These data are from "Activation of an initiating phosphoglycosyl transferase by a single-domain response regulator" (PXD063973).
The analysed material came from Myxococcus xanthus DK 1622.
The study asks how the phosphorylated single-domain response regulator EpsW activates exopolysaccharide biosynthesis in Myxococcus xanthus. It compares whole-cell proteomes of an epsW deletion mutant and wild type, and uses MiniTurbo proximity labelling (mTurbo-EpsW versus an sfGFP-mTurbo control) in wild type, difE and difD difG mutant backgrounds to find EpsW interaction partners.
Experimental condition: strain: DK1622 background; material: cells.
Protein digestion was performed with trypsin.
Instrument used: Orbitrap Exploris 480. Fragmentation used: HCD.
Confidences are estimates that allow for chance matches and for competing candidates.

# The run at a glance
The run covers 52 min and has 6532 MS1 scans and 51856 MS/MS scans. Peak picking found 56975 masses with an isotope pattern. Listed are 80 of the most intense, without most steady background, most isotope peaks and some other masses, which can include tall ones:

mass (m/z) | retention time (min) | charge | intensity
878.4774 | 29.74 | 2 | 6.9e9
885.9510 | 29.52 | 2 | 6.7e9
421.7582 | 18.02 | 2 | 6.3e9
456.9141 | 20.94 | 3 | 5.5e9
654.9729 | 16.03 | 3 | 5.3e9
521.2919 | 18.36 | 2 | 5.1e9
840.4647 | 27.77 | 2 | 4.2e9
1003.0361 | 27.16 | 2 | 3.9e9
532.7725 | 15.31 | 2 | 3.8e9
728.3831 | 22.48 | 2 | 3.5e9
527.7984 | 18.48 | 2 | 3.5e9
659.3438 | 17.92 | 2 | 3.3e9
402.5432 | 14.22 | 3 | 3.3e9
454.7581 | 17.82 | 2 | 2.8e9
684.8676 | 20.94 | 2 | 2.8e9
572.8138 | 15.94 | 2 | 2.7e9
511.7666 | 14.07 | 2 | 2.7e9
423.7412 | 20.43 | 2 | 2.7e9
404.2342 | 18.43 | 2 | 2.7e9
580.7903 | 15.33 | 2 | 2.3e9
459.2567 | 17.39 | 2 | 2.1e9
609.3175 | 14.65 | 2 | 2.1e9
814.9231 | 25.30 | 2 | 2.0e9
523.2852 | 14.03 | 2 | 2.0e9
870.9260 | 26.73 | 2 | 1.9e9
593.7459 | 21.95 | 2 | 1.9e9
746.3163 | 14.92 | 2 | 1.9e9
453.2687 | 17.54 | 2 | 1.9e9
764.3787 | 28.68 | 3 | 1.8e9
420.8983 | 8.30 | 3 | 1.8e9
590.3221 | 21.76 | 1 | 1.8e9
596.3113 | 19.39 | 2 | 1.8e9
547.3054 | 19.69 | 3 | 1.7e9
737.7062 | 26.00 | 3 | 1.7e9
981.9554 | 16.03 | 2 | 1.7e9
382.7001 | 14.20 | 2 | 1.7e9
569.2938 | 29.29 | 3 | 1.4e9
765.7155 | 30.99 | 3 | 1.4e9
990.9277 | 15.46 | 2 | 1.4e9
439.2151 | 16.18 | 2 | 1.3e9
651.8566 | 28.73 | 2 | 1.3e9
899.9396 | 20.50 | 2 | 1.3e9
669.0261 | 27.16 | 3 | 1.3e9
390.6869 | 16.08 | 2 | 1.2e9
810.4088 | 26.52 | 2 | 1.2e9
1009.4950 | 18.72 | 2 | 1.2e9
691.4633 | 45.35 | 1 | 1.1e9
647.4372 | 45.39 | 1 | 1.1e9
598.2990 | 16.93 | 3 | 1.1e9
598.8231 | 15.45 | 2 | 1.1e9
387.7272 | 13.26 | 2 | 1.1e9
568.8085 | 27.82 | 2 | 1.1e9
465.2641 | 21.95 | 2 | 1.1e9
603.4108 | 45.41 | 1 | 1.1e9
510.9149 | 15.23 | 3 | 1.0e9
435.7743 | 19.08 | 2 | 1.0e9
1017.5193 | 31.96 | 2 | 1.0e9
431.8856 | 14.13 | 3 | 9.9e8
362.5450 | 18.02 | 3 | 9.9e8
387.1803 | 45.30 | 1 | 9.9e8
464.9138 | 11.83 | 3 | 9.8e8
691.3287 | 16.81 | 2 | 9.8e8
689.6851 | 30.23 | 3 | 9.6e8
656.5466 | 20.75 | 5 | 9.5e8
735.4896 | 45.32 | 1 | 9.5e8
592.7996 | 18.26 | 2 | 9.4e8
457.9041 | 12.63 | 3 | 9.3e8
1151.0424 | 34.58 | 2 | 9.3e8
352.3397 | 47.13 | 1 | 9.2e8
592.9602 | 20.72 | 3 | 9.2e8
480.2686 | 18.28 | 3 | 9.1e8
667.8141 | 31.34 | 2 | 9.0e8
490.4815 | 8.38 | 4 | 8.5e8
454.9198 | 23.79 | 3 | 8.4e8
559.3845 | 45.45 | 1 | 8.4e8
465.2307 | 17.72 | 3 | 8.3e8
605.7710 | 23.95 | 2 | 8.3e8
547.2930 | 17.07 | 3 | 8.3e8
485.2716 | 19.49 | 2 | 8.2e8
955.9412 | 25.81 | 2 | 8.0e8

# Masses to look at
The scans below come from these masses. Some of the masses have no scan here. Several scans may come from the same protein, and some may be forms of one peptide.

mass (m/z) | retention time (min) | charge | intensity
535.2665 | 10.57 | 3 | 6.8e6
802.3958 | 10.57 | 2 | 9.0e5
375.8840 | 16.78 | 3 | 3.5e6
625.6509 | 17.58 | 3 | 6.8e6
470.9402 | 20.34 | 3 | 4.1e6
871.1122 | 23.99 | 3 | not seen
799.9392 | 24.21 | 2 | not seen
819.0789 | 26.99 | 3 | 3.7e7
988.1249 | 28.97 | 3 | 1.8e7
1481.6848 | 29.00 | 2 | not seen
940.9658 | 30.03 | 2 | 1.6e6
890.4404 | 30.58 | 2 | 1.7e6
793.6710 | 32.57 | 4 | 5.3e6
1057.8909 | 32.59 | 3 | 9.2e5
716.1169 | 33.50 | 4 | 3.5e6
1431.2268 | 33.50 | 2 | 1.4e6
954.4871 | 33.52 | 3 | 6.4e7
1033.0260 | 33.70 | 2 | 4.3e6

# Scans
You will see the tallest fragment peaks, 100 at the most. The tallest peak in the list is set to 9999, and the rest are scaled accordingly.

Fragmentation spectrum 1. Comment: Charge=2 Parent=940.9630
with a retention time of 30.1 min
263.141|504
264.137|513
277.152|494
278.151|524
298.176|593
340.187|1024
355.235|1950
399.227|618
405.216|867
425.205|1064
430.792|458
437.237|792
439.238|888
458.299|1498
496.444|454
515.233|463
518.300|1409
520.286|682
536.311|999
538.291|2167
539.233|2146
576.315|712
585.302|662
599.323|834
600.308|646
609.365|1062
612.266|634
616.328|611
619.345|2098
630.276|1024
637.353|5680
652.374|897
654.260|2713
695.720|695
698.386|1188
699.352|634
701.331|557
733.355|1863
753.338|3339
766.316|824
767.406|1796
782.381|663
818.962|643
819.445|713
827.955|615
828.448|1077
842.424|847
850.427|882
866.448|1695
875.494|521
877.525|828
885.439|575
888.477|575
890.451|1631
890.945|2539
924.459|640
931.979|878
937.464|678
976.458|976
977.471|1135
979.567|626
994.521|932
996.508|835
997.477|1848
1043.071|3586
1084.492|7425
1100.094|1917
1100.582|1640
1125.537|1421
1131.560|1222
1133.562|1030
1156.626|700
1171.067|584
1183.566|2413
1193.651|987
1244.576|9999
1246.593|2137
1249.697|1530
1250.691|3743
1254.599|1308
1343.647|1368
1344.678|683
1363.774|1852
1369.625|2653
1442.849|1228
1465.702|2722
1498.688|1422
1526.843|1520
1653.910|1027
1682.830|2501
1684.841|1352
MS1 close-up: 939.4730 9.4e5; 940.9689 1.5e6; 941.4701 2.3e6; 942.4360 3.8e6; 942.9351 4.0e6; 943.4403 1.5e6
Peptide call: TPPELVPGNPLHYASGMT
Posterior probability: 90%
Alternatives: none
Protein: Molybdopterin oxidoreductase, iron-sulfur binding subunit (MXAN_6079, Q1CZF9)
What each peak is:
- y7, 766.316
- y9, 976.458
- y12, 1244.576
- y13, 1343.647
- y16, 1682.830
- y17 2+, 890.451
- b4, 425.205
- b5, 538.291
- b6, 637.353
- b3-H2O, 278.151
- b6-H2O, 619.345
- a6, 609.365
- int PEL, 340.187
- int PPELV, 536.311
- y17 2+ iso1, 890.945

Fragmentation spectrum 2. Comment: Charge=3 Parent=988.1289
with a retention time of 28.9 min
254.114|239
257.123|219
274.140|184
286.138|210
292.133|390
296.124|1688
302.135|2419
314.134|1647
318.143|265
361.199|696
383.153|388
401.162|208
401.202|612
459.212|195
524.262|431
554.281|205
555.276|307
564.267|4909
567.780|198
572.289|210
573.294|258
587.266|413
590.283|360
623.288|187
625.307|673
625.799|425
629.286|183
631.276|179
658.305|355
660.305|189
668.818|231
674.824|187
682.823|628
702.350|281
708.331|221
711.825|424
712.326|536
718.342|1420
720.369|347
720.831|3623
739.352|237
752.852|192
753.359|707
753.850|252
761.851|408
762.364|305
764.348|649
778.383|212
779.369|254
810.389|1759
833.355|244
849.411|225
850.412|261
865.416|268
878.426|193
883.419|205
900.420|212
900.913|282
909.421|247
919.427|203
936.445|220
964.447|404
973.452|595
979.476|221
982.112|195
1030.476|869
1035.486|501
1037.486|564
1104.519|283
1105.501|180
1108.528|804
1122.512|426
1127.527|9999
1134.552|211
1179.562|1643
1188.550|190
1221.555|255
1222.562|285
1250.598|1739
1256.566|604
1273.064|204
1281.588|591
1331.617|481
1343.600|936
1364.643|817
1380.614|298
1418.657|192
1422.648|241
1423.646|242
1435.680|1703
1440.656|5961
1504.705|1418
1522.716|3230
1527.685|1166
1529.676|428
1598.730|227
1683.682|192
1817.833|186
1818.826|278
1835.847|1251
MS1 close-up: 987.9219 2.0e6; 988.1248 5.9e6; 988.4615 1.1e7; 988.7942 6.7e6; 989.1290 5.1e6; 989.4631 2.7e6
Peptide call: SDVVGEALEHAAANASPSEPGYGQTYWR
Posterior probability: 99%
Alternatives: none
Protein: Molybdopterin oxidoreductase, iron-sulfur binding subunit (MXAN_6079, Q1CZF9)
What each peak is:
- y2, 361.199
- y3, 524.262
- y4, 625.307
- y5, 753.359
- y6, 810.389
- y7, 973.452
- y8, 1030.476
- y9, 1127.527
- y9 2+, 564.267
- y10, 1256.566
- y11, 1343.600
- y12, 1440.656
- y12 2+, 720.831
- y13, 1527.685
- y13 2+, 764.348
- y14, 1598.730
- y22 2+, 1188.550
- y24 2+, 1281.588
- b3, 302.135
- b4, 401.202
- b6, 587.266
- b7, 658.305
- b9, 900.420
- b10, 1037.486
- b11, 1108.528
- b12, 1179.562
- b12 2+, 590.283
- b13, 1250.598
- b13 2+, 625.799
- b14, 1364.643
- b14 2+, 682.823
- b15, 1435.680
- b15 2+, 718.342
- b16, 1522.716
- b16 2+, 761.851
- b19, 1835.847
- b23 2+, 1105.501
- y12-H2O, 1422.648
- y12-H2O 2+, 711.825
- y12-NH3 2+, 712.326
- y24-NH3 2+, 1273.064
- b15-NH3, 1418.657
- b16-H2O, 1504.705
- b16-H2O 2+, 752.852
- b19-H2O, 1817.833
- b19-NH3, 1818.826
- b19-H2O 2+, 909.421
- a3, 274.140
- precursor-H2O 3+, 982.112
- int AAN, 257.123
- int VGE, 286.138
- int PSE-H2O, 296.124
- int PSE, 314.134
- int PGY, 318.143
- int PSEPGY, 631.276
- y12-H2O iso1, 1423.646

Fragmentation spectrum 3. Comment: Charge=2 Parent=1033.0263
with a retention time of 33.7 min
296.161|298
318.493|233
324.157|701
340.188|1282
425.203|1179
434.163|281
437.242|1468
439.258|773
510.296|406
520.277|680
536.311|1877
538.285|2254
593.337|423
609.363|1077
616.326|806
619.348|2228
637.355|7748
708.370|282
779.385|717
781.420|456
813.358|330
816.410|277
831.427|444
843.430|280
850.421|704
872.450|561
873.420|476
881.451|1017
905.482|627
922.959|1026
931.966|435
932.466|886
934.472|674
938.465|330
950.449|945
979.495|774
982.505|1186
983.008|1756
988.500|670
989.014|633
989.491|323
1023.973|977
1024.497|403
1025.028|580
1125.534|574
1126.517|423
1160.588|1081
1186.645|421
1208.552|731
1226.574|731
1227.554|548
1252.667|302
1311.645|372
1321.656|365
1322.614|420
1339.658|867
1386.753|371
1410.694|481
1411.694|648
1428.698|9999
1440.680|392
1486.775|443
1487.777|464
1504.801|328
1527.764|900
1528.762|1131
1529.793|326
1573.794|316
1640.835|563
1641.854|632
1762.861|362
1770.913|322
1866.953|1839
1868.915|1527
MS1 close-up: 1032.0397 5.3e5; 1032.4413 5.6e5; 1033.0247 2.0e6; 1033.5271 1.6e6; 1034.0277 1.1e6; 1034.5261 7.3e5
Compared with scan 1, the neutral mass is about 184.13 Da heavier. Shared peaks include that scan's b4, b5 and b6. Shifted by that mass: that scan's y7 to 950.449 (y9 here), y9 to 1160.588 (y11 here), y12 to 1428.698 (y14 here), y13 to 1527.764 (y15 here), y16 to 1866.953 (y18 here).
Peptide call: TPPELVPGNPLHYASGMTLA
Posterior probability: 99%
Alternatives: none
Protein: Molybdopterin oxidoreductase, iron-sulfur binding subunit (MXAN_6079, Q1CZF9)
What each peak is:
- y9, 950.449
- y11, 1160.588
- y14, 1428.698
- y15, 1527.764
- y16, 1640.835
- y18, 1866.953
- y19 2+, 982.505
- b3, 296.161
- b4, 425.203
- b5, 538.285
- b6, 637.355
- b9, 905.482
- b12, 1252.667
- b13 2+, 708.370
- b14, 1486.775
- b15, 1573.794
- b17 2+, 881.451
- b18 2+, 931.966
- b19 2+, 988.500
- y14-H2O, 1410.694
- y14-NH3, 1411.694
- b5-H2O, 520.277
- b6-H2O, 619.348
- b18-H2O 2+, 922.959
- b19-H2O 2+, 979.495
- a5, 510.296
- a6, 609.363
- precursor-NH3 2+, 1024.497
- int PPE, 324.157
- int PEL, 340.188
- int PPEL, 437.242
- int PELV, 439.258
- int PPELV, 536.311
- int PGNPLH, 616.326
- b18 2+ iso1, 932.466
- y19 2+ iso1, 983.008
- b14 iso1, 1487.777
- y15 iso1, 1528.762

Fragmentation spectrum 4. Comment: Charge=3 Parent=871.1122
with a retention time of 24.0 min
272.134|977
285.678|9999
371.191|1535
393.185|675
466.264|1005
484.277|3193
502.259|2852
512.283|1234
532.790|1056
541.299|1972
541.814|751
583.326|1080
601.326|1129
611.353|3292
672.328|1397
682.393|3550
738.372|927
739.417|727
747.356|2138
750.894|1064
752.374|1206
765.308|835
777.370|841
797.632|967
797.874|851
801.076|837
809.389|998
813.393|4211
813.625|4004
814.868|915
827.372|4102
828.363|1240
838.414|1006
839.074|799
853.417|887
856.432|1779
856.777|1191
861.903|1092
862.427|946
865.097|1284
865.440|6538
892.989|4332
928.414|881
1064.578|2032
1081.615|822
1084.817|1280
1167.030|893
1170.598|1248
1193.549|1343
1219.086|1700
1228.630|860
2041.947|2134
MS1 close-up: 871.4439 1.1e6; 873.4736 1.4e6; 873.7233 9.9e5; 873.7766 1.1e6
Peptide call: RDGAPSQDTPSSFALPVVTDRPAAR
Posterior probability: 90%
Alternatives: none
Protein: Molybdopterin oxidoreductase, iron-sulfur binding subunit (MXAN_6079, Q1CZF9)
What each peak is:
- y5 2+, 285.678
- y10, 1081.615
- y10 2+, 541.299
- y17 2+, 892.989
- y23 2+, 1170.598
- b2, 272.134
- b8, 827.372
- b9, 928.414
- b20, 2041.947
- b24 2+, 1219.086
- y9-NH3 2+, 484.277
- y10-NH3, 1064.578
- y10-NH3 2+, 532.790
- precursor-H2O 3+, 865.097
- precursor-NH3 3+, 865.440

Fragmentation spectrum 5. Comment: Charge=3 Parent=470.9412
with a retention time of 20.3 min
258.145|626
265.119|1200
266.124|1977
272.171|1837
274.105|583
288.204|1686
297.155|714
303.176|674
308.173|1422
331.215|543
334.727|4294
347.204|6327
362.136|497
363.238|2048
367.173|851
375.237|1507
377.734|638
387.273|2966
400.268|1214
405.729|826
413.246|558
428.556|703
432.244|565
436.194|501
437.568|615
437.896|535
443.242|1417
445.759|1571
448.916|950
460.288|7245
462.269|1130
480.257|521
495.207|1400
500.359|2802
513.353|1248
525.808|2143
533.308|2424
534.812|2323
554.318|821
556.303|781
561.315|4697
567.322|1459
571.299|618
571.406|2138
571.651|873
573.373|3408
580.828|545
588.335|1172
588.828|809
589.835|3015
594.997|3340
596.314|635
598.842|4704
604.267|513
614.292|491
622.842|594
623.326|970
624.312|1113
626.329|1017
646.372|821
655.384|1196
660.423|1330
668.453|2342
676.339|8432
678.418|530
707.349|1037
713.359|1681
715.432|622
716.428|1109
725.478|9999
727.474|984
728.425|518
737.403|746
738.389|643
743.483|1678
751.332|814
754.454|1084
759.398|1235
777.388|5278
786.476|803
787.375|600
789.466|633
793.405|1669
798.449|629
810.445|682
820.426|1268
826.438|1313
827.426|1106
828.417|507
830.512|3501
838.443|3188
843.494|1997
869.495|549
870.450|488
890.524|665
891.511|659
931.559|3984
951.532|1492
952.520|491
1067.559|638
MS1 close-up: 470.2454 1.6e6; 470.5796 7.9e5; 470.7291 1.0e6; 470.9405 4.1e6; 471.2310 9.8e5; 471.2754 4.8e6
Peptide call: TLAGHTSGLLITAR
Posterior probability: 99%
Alternatives: none
Protein: Molybdopterin oxidoreductase, iron-sulfur binding subunit (MXAN_6079, Q1CZF9)
What each peak is:
- y3, 347.204
- y4, 460.288
- y5, 573.373
- y7, 743.483
- y8, 830.512
- y9, 931.559
- y10 2+, 534.812
- y12 2+, 598.842
- y13 2+, 655.384
- b5, 480.257
- b9, 838.443
- b10, 951.532
- y6-H2O, 668.453
- y6-H2O 2+, 334.727
- y7-H2O 2+, 363.238
- y10-H2O 2+, 525.808
- y11-H2O 2+, 554.318
- y12-H2O 2+, 589.835
- y13-H2O 2+, 646.372
- b8-H2O, 707.349
- b9-H2O, 820.426
- a9, 810.445
- int SGL, 258.145
- int AGH, 266.124
- int AGHT, 367.173

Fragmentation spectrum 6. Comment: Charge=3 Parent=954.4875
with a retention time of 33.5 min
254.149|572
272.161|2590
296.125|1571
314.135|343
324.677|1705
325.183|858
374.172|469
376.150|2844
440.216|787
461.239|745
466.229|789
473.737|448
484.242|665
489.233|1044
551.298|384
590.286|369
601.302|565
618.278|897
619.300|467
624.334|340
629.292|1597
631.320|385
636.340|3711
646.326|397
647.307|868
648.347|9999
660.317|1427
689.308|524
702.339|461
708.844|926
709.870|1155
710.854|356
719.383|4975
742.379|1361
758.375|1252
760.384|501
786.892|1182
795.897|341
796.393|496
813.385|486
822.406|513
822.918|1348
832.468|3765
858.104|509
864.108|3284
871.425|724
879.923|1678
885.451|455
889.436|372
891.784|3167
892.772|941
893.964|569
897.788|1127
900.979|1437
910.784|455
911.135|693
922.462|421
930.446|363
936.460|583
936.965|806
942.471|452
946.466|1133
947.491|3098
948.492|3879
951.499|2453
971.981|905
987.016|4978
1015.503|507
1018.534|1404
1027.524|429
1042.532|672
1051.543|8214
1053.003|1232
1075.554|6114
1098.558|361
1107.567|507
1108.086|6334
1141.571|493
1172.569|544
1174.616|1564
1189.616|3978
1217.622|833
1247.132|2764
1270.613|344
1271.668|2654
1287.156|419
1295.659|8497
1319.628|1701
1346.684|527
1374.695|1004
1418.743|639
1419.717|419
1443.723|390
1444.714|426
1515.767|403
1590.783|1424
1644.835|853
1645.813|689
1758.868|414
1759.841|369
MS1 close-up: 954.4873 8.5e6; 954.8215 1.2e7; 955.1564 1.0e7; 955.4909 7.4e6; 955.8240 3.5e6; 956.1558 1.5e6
Peptide call: LGTPDYLEATRPEFPVGADLAPTGFAR
Posterior probability: 99%
Alternatives: none
Protein: Molybdopterin oxidoreductase, iron-sulfur binding subunit (MXAN_6079, Q1CZF9)
What each peak is:
- y5, 551.298
- y6, 648.347
- y6 2+, 324.677
- y7, 719.383
- y8, 832.468
- y9, 947.491
- y10, 1018.534
- y11, 1075.554
- y12, 1174.616
- y13, 1271.668
- y13 2+, 636.340
- y14, 1418.743
- y14 2+, 709.870
- y16, 1644.835
- y16 2+, 822.918
- y17 2+, 900.979
- y18 2+, 951.499
- y19 2+, 987.016
- y20 2+, 1051.543
- y21 2+, 1108.086
- y22 2+, 1189.616
- y23 2+, 1247.132
- y24 2+, 1295.659
- y24 3+, 864.108
- y25 3+, 897.788
- y26 2+, 1374.695
- b3, 272.161
- b5, 484.242
- b6, 647.307
- b7, 760.384
- b8, 889.436
- b11, 1217.622
- b13, 1443.723
- b14, 1590.783
- b14 2+, 795.897
- b16 2+, 893.964
- b17 2+, 922.462
- b19 2+, 1015.503
- b21 2+, 1107.567
- y6-NH3, 631.320
- y20-H2O 2+, 1042.532
- y24-NH3 2+, 1287.156
- b3-H2O, 254.149
- b5-H2O, 466.229
- b6-H2O, 629.292
- b7-H2O, 742.379
- b8-H2O, 871.425
- b9-H2O, 942.471
- b14-H2O 2+, 786.892
- b16-NH3 2+, 885.451
- b21-H2O 2+, 1098.558
- precursor-H2O 3+, 948.492
- int TPD-H2O, 296.125
- int TPD, 314.135
- int PEF, 374.172
- int PDY, 376.150
- int PVGAD, 440.216
- int PDYL, 489.233
- int PDYLE, 618.278
- b14 2+ iso1, 796.393
- b13 iso1, 1444.714

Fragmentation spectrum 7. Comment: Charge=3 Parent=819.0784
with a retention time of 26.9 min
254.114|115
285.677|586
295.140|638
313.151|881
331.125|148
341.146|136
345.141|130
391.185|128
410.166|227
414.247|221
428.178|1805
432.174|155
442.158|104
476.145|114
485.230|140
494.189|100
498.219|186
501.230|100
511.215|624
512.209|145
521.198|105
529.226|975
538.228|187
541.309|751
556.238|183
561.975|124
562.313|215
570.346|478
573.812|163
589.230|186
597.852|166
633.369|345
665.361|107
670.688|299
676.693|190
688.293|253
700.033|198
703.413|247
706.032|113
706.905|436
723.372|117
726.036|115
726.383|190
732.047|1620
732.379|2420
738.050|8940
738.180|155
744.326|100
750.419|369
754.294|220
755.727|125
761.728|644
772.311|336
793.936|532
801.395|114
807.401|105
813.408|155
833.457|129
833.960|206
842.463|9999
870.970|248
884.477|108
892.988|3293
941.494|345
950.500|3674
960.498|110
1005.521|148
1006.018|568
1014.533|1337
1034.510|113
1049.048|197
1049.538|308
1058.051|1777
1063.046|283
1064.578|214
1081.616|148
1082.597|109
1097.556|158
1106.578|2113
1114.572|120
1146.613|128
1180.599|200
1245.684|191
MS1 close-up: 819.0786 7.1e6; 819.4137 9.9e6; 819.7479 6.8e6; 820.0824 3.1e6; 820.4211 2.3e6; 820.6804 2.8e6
Against scan 4, the neutral mass is about 156.10 Da lighter. Recurring here: scan 4's y5 2+, y10, y10 2+ and y17 2+. Moved by the same mass: that scan's b9 to 772.311 (b8 here).
Peptide call: DGAPSQDTPSSFALPVVTDRPAAR
Posterior probability: 99%
Alternatives: none
Protein: Molybdopterin oxidoreductase, iron-sulfur binding subunit (MXAN_6079, Q1CZF9)
What each peak is:
- y4, 414.247
- y5, 570.346
- y5 2+, 285.677
- y10, 1081.616
- y10 2+, 541.309
- y11 2+, 597.852
- y12 2+, 633.369
- y13 2+, 706.905
- y14 2+, 750.419
- y15 2+, 793.936
- y16 2+, 842.463
- y17 2+, 892.988
- y18 2+, 950.500
- y19 2+, 1014.533
- y20 2+, 1058.051
- y21 2+, 1106.578
- y21 3+, 738.050
- y22 3+, 761.728
- b4, 341.146
- b5, 428.178
- b6, 556.238
- b8, 772.311
- y10-NH3, 1064.578
- y16-H2O 2+, 833.457
- y16-NH3 2+, 833.960
- y17-NH3 2+, 884.477
- y18-H2O 2+, 941.494
- y19-H2O 2+, 1005.521
- y19-NH3 2+, 1006.018
- y20-H2O 2+, 1049.048
- y20-NH3 2+, 1049.538
- y21-H2O 2+, 1097.556
- b5-H2O, 410.166
- b6-H2O, 538.228
- b8-H2O, 754.294
- a4, 313.151
- precursor-NH3 3+, 813.408
- int SQD, 331.125
- int QDT, 345.141
- int SQDT, 432.174
- int PSQDT, 529.226

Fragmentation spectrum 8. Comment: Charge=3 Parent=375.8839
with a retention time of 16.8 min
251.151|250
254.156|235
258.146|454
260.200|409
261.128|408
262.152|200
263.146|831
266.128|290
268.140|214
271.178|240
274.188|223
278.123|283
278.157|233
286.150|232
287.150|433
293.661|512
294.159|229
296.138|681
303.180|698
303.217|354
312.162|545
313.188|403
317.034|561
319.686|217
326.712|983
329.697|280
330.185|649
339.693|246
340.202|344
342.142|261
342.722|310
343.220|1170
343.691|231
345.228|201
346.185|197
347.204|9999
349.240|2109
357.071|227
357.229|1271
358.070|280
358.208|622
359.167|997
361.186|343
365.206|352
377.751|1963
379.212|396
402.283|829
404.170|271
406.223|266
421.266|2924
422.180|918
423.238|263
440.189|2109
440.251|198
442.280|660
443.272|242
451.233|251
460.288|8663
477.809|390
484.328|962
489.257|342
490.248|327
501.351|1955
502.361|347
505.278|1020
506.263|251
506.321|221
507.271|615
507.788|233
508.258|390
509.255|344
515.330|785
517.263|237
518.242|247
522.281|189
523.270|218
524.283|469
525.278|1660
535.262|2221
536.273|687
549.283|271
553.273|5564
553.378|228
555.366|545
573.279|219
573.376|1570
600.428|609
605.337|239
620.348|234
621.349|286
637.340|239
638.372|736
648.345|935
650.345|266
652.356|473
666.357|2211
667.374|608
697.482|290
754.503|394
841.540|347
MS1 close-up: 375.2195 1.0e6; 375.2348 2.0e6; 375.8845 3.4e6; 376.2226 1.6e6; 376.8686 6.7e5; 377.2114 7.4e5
Compared with scan 5, this peptide measures about 285.17 Da lighter. Recurring here: scan 5's y3, y4 and y5. Shifted by that mass: that scan's b9 to 553.273 (b6 here), b10 to 666.357 (b7 here).
Peptide call: GHTSGLLITAR
Posterior probability: 99%
Alternatives: none
Protein: Molybdopterin oxidoreductase, iron-sulfur binding subunit (MXAN_6079, Q1CZF9)
What each peak is:
- y3, 347.204
- y4, 460.288
- y5, 573.376
- b3, 296.138
- b5, 440.189
- b6, 553.273
- b7, 666.357
- y4-H2O, 442.280
- y5-H2O, 555.366
- b3-H2O, 278.123
- b5-H2O, 422.180
- b6-H2O, 535.262
- b7-H2O, 648.345
- a3, 268.140
- a6, 525.278
- int SGL, 258.146

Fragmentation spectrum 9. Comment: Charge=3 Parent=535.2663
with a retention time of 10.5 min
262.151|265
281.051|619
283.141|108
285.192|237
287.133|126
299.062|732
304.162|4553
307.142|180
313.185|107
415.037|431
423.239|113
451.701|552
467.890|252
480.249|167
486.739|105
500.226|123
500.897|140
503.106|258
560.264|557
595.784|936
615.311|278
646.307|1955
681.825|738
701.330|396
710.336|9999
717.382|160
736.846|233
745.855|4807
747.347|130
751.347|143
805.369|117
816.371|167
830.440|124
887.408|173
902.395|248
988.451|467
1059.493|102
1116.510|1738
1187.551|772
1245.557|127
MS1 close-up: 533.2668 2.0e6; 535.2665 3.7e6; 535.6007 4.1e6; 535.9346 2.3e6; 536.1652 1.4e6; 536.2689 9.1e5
Peptide call: LAGATAC[Carbamidomethyl]STRPVDER
Posterior probability: 99%
Alternatives: none
Protein: Molybdopterin oxidoreductase, iron-sulfur binding subunit (MXAN_6079, Q1CZF9)
What each peak is:
- y2, 304.162
- y5, 615.311
- y8 2+, 480.249
- y9 2+, 560.264
- y10 2+, 595.784
- y11 2+, 646.307
- y12 2+, 681.825
- y13 2+, 710.336
- y14 2+, 745.855
- b4, 313.185
- y2-NH3, 287.133
- y13-H2O 2+, 701.330
- y14-H2O 2+, 736.846
- a4, 285.192

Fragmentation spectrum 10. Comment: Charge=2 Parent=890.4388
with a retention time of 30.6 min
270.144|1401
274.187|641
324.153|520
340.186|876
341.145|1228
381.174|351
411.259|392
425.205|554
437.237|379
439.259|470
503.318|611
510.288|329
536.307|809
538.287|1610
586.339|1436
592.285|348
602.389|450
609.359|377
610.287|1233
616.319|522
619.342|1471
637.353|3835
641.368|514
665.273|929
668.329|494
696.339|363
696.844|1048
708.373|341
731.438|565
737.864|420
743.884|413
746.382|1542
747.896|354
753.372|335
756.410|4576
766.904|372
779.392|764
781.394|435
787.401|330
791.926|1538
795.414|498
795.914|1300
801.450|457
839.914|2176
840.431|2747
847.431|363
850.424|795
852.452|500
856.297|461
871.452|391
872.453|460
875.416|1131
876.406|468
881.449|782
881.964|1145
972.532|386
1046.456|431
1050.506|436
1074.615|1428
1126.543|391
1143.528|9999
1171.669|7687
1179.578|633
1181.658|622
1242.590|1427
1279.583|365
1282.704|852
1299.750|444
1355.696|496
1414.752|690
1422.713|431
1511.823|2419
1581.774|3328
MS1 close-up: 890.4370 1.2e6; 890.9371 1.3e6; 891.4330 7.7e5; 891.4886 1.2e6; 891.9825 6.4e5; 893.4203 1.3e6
Compared with scan 1, this peptide measures about 101.05 Da lighter. The peaks in common include that scan's b4, b5 and b6. Shifted by that mass: that scan's y7 to 665.273 (y6 here), y9 to 875.416 (y8 here), y12 to 1143.528 (y11 here), y13 to 1242.590 (y12 here), y16 to 1581.774 (y15 here).
Peptide call: TPPELVPGNPLHYASGM
Posterior probability: 99%
Alternatives: none
Protein: Molybdopterin oxidoreductase, iron-sulfur binding subunit (MXAN_6079, Q1CZF9)
What each peak is:
- y6, 665.273
- y8, 875.416
- y10, 1046.456
- y11, 1143.528
- y12, 1242.590
- y13, 1355.696
- y15, 1581.774
- y16 2+, 839.914
- b4, 425.205
- b5, 538.287
- b6, 637.353
- b13 2+, 708.373
- b14 2+, 743.884
- b15 2+, 787.401
- b6-H2O, 619.342
- a6, 609.359
- precursor-H2O 2+, 881.449
- int PPE, 324.153
- int PEL, 340.186
- int PPEL, 437.237
- int PPELV, 536.307
- int PGNPLH, 616.319

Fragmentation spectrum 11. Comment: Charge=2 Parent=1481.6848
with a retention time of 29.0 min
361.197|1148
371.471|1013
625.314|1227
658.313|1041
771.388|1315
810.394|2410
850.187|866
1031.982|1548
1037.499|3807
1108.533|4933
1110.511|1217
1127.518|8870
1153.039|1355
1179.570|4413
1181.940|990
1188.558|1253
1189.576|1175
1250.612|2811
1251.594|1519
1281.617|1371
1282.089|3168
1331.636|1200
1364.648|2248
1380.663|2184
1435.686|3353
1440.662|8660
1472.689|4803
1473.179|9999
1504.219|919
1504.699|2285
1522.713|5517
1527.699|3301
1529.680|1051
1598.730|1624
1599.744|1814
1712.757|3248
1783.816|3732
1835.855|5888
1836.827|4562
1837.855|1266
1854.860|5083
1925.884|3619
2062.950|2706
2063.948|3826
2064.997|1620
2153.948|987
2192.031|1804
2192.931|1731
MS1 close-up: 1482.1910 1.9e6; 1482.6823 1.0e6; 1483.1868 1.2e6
Same neutral mass as scan 2, at another charge and at about the same time. Shared peaks include that scan's y2, y4, y6, y9, y12, y13, y14 and y22 2+.
Peptide call: SDVVGEALEHAAANASPSEPGYGQTYWR
Posterior probability: 99%
Alternatives: none
Protein: Molybdopterin oxidoreductase, iron-sulfur binding subunit (MXAN_6079, Q1CZF9)
What each peak is:
- y2, 361.197
- y4, 625.314
- y6, 810.394
- y9, 1127.518
- y12, 1440.662
- y13, 1527.699
- y14, 1598.730
- y15, 1712.757
- y16, 1783.816
- y17, 1854.860
- y18, 1925.884
- y19, 2062.950
- y19 2+, 1031.982
- y21 2+, 1153.039
- y22 2+, 1188.558
- y26 2+, 1380.663
- b7, 658.313
- b8, 771.388
- b10, 1037.499
- b11, 1108.533
- b12, 1179.570
- b13, 1250.612
- b14, 1364.648
- b15, 1435.686
- b16, 1522.713
- b19, 1835.855
- y9-NH3, 1110.511
- y17-H2O, 1836.827
- b16-H2O, 1504.699
- b23-H2O, 2192.031
- precursor-H2O 2+, 1472.689
- precursor-NH3 2+, 1473.179
- y14 iso1, 1599.744
- y19 iso1, 2063.948

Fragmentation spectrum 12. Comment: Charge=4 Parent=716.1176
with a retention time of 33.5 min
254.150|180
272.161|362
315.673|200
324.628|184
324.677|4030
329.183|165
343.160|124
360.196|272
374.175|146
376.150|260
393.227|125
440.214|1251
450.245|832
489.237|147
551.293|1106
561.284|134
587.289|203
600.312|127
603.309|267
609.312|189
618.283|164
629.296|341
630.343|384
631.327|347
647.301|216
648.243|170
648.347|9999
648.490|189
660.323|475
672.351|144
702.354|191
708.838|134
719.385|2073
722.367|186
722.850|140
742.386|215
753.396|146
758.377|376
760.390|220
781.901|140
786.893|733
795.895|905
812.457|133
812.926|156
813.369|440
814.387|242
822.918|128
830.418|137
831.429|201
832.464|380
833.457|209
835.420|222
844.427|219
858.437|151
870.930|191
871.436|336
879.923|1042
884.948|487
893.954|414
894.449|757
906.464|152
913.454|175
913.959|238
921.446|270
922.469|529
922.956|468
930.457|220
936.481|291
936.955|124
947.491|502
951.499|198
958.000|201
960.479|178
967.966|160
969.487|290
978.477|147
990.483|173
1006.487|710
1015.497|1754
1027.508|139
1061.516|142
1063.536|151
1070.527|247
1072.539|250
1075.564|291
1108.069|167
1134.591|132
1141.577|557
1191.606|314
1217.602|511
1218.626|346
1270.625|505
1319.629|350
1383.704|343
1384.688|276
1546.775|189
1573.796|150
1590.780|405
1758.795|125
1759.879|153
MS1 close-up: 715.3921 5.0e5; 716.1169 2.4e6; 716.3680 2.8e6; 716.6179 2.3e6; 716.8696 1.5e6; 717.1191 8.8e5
Same neutral mass as scan 6, in a different charge state and at about the same time. Shared peaks include that scan's y6 2+, y7, y8, y9, y11, y16 2+, y18 2+ and y21 2+.
Peptide call: LGTPDYLEATRPEFPVGADLAPTGFAR
Posterior probability: 99%
Alternatives: none
Protein: Molybdopterin oxidoreductase, iron-sulfur binding subunit (MXAN_6079, Q1CZF9)
What each peak is:
- y3, 393.227
- y4, 450.245
- y5, 551.293
- y6, 648.347
- y6 2+, 324.677
- y7, 719.385
- y7 2+, 360.196
- y8, 832.464
- y9, 947.491
- y11, 1075.564
- y16 2+, 822.918
- y18 2+, 951.499
- y21 2+, 1108.069
- b3, 272.161
- b6, 647.301
- b7, 760.390
- b9, 960.479
- b10, 1061.516
- b11, 1217.602
- b11 2+, 609.312
- b13 2+, 722.367
- b14, 1590.780
- b14 2+, 795.895
- b15 2+, 844.427
- b16 2+, 893.954
- b17 2+, 922.469
- b19 2+, 1015.497
- y6-H2O, 630.343
- y6-NH3, 631.327
- y6-H2O 2+, 315.673
- y7-NH3, 702.354
- y9-NH3, 930.457
- b3-H2O, 254.150
- b6-H2O, 629.296
- b7-H2O, 742.386
- b11-H2O 2+, 600.312
- b14-H2O 2+, 786.893
- b15-H2O 2+, 835.420
- b16-H2O 2+, 884.948
- b17-H2O 2+, 913.454
- b17-NH3 2+, 913.959
- b19-H2O 2+, 1006.487
- b20-NH3 2+, 1063.536
- int VGAD, 343.160
- int PDY, 376.150
- int PVGAD, 440.214
- int PDYL, 489.237
- b16 2+ iso1, 894.449

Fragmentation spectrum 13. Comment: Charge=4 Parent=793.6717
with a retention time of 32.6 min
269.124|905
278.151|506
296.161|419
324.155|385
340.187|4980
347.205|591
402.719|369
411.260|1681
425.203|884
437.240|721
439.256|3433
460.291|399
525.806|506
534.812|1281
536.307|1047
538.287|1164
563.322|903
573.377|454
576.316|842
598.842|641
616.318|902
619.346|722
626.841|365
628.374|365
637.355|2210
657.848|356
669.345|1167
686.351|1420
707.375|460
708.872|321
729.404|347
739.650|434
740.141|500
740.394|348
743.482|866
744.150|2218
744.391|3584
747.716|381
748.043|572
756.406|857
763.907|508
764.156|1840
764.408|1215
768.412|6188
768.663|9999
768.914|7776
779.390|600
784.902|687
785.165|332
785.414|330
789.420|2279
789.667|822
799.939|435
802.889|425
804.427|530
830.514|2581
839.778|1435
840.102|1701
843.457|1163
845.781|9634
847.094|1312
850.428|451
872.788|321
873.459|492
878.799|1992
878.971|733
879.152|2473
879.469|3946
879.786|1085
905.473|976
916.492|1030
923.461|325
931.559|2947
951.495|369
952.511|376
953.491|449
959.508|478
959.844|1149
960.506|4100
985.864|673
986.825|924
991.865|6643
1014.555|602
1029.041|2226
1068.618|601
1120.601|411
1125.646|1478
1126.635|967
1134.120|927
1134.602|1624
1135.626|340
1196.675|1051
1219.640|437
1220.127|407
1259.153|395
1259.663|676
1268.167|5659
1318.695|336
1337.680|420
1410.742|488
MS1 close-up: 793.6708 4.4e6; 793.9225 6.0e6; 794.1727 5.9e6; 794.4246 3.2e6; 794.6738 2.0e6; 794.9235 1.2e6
Compared with scan 3, the neutral mass is about 1106.62 Da heavier. The peaks in common include scan 3's b3, b4, b5, b6 and b9.
Peptide call: TPPELVPGNPLHYASGMTLAGHTSGLLITAR
Posterior probability: 99%
Alternatives: none
Protein: Molybdopterin oxidoreductase, iron-sulfur binding subunit (MXAN_6079, Q1CZF9)
What each peak is:
- y3, 347.205
- y4, 460.291
- y5, 573.377
- y7, 743.482
- y8, 830.514
- y9, 931.559
- y10, 1068.618
- y10 2+, 534.812
- y11, 1125.646
- y11 2+, 563.322
- y12, 1196.675
- y12 2+, 598.842
- y16 2+, 799.939
- y17 2+, 843.457
- y18 2+, 878.971
- y19 2+, 960.506
- y20 2+, 1029.041
- y20 3+, 686.351
- y22 2+, 1134.120
- y22 3+, 756.406
- y24 2+, 1219.640
- y25 2+, 1268.167
- y25 3+, 845.781
- y26 3+, 878.799
- y27 3+, 916.492
- y28 3+, 959.508
- y29 3+, 991.865
- y29 4+, 744.150
- y30 4+, 768.412
- b3, 296.161
- b4, 425.203
- b5, 538.287
- b6, 637.355
- b9, 905.473
- b12 2+, 626.841
- b22 3+, 747.716
- y10-H2O 2+, 525.806
- y19-H2O 2+, 951.495
- y25-H2O 2+, 1259.153
- y25-NH3 2+, 1259.663
- b3-H2O, 278.151
- b6-H2O, 619.346
- b18-NH3 2+, 923.461
- precursor-NH3 4+, 789.420
- int PGN, 269.124
- int PPE, 324.155
- int PEL, 340.187
- int PPEL, 437.240
- int PELV, 439.256
- int PPELV, 536.307
- int PGNPLH, 616.318
- y30 4+ iso1, 768.663
- y30 4+ iso2, 768.914
- precursor-NH3 4+ iso1, 789.667
- y28 3+ iso1, 959.844

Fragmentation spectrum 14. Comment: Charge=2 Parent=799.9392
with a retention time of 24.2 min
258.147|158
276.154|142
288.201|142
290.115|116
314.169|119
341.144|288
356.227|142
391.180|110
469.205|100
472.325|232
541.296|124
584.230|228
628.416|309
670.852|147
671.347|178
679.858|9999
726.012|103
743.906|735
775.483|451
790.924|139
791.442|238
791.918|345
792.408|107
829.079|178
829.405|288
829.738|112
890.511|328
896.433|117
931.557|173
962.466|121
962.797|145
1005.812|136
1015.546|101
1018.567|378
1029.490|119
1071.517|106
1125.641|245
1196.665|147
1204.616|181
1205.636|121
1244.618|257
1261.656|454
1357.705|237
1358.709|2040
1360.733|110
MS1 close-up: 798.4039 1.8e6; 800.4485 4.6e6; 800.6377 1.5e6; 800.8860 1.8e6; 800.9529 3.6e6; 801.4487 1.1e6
Relative to scan 13, the neutral mass is about 1572.79 Da lighter. Shared peaks include scan 13's y9, y11 and y12.
Peptide call: GMTLAGHTSGLLITAR
Posterior probability: 60%
Alternatives: none
Protein: Molybdopterin oxidoreductase, iron-sulfur binding subunit (MXAN_6079, Q1CZF9), if the peptide is right
What each peak is:
- y9, 931.557
- y11, 1125.641
- y12, 1196.665
- b3, 290.115
- precursor-H2O 2+, 790.924

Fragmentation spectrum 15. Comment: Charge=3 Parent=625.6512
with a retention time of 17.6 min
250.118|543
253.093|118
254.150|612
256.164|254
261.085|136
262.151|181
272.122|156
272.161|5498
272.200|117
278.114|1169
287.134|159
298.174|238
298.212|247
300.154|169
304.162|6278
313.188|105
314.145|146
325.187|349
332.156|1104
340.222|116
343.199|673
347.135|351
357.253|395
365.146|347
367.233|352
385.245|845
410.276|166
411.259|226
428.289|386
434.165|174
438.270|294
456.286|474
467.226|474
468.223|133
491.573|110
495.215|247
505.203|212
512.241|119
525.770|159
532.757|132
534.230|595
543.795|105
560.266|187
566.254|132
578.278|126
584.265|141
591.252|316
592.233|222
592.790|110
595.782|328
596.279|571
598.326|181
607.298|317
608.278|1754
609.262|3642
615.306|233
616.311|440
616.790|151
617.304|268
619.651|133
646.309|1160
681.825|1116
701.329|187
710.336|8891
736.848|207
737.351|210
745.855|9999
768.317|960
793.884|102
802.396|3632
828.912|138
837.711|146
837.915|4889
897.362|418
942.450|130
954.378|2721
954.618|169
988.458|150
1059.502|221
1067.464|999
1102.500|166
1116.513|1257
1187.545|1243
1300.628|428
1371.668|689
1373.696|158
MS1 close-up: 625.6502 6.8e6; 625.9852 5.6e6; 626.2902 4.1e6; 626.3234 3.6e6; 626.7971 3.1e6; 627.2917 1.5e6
Against scan 9, this peptide measures about 271.15 Da heavier. Recurring here: scan 9's y2, y5, y9 2+, y10 2+, y11 2+, y12 2+, y13 2+ and y14 2+.
Peptide call: SLALAGATAC[Carbamidomethyl]STRPVDER
Posterior probability: 99%
Alternatives: none
Protein: Molybdopterin oxidoreductase, iron-sulfur binding subunit (MXAN_6079, Q1CZF9)
What each peak is:
- y2, 304.162
- y5, 615.306
- y9 2+, 560.266
- y10 2+, 595.782
- y11 2+, 646.309
- y12 2+, 681.825
- y13 2+, 710.336
- y14 2+, 745.855
- y15 2+, 802.396
- y16 2+, 837.915
- b3, 272.161
- b4, 385.245
- b5, 456.286
- y2-NH3, 287.134
- y9-NH3, 1102.500
- y13-H2O 2+, 701.329
- y14-H2O 2+, 736.848
- y15-NH3 2+, 793.884
- y16-H2O 2+, 828.912
- b3-H2O, 254.150
- b4-H2O, 367.233
- b5-H2O, 438.270
- a5, 428.289
- precursor-H2O 3+, 619.651
- int ALA, 256.164
- int LAL, 298.212
- int ALAG, 313.188
- y14-H2O 2+ iso1, 737.351

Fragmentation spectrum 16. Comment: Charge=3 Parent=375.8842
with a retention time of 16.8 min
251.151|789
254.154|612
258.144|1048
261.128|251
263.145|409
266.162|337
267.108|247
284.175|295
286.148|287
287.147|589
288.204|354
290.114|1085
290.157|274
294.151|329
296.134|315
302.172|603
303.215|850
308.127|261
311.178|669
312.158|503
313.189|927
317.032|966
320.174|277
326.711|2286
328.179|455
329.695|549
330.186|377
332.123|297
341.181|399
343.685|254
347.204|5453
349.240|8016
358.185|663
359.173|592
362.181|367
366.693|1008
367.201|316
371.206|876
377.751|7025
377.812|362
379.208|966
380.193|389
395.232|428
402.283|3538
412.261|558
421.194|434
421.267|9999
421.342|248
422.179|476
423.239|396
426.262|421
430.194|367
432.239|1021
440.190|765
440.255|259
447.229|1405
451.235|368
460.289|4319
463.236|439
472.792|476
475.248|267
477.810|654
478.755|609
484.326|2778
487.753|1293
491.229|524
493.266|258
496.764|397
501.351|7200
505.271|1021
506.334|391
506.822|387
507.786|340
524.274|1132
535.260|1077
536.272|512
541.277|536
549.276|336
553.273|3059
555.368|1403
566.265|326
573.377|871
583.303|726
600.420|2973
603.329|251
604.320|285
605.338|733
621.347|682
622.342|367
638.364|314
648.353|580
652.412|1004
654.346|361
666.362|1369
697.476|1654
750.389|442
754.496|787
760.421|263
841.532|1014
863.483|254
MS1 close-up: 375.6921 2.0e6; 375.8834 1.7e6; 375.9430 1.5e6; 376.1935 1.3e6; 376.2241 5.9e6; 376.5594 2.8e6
Same precursor as scan 8 and at about the same time. Shared peaks include that scan's b3, b5, b6, b7, y3, y4 and y5.
Peptide call: GHTSGLLITAR
Posterior probability: 98%
Alternatives: none
Protein: Molybdopterin oxidoreductase, iron-sulfur binding subunit (MXAN_6079, Q1CZF9)
What each peak is:
- y3, 347.204
- y4, 460.289
- y5, 573.377
- b3, 296.134
- b5, 440.190
- b6, 553.273
- b7, 666.362
- y5-H2O, 555.368
- b5-H2O, 422.179
- b6-H2O, 535.260
- b7-H2O, 648.353
- a7, 638.364

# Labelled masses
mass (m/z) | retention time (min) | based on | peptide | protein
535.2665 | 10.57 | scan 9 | LAGATAC[Carbamidomethyl]STRPVDER | Molybdopterin oxidoreductase, iron-sulfur binding subunit (Q1CZF9)
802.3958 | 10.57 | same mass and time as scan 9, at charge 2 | LAGATAC[Carbamidomethyl]STRPVDER | Molybdopterin oxidoreductase, iron-sulfur binding subunit (Q1CZF9)
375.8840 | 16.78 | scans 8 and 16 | GHTSGLLITAR | Molybdopterin oxidoreductase, iron-sulfur binding subunit (Q1CZF9)
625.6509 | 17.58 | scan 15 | SLALAGATAC[Carbamidomethyl]STRPVDER | Molybdopterin oxidoreductase, iron-sulfur binding subunit (Q1CZF9)
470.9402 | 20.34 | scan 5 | TLAGHTSGLLITAR | Molybdopterin oxidoreductase, iron-sulfur binding subunit (Q1CZF9)
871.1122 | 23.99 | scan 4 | RDGAPSQDTPSSFALPVVTDRPAAR | Molybdopterin oxidoreductase, iron-sulfur binding subunit (Q1CZF9)
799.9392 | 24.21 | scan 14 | GMTLAGHTSGLLITAR (uncertain) | Molybdopterin oxidoreductase, iron-sulfur binding subunit (Q1CZF9), if the peptide is right
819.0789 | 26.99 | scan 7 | DGAPSQDTPSSFALPVVTDRPAAR | Molybdopterin oxidoreductase, iron-sulfur binding subunit (Q1CZF9)
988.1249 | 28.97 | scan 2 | SDVVGEALEHAAANASPSEPGYGQTYWR | Molybdopterin oxidoreductase, iron-sulfur binding subunit (Q1CZF9)
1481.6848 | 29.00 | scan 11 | SDVVGEALEHAAANASPSEPGYGQTYWR | Molybdopterin oxidoreductase, iron-sulfur binding subunit (Q1CZF9)
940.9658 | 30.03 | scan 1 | TPPELVPGNPLHYASGMT | Molybdopterin oxidoreductase, iron-sulfur binding subunit (Q1CZF9)
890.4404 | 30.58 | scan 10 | TPPELVPGNPLHYASGM | Molybdopterin oxidoreductase, iron-sulfur binding subunit (Q1CZF9)
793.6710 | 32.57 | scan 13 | TPPELVPGNPLHYASGMTLAGHTSGLLITAR | Molybdopterin oxidoreductase, iron-sulfur binding subunit (Q1CZF9)
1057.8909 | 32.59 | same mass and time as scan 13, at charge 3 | TPPELVPGNPLHYASGMTLAGHTSGLLITAR | Molybdopterin oxidoreductase, iron-sulfur binding subunit (Q1CZF9)
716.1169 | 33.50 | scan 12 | LGTPDYLEATRPEFPVGADLAPTGFAR | Molybdopterin oxidoreductase, iron-sulfur binding subunit (Q1CZF9)
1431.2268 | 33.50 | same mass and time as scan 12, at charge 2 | LGTPDYLEATRPEFPVGADLAPTGFAR | Molybdopterin oxidoreductase, iron-sulfur binding subunit (Q1CZF9)
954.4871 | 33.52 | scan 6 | LGTPDYLEATRPEFPVGADLAPTGFAR | Molybdopterin oxidoreductase, iron-sulfur binding subunit (Q1CZF9)
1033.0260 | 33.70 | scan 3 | TPPELVPGNPLHYASGMTLA | Molybdopterin oxidoreductase, iron-sulfur binding subunit (Q1CZF9)

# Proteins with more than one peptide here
- Scans 1, 2, 3, 4, 5, 6, 7, 8, 9, 10, 11, 12, 13, 15 and 16: 12 peptides of Molybdopterin oxidoreductase, iron-sulfur binding subunit (MXAN_6079, Q1CZF9). These scans cover residues 5-57, 63-89, 99-116 and 123-153 of its 1064 residues. Scan 14 may belong here too.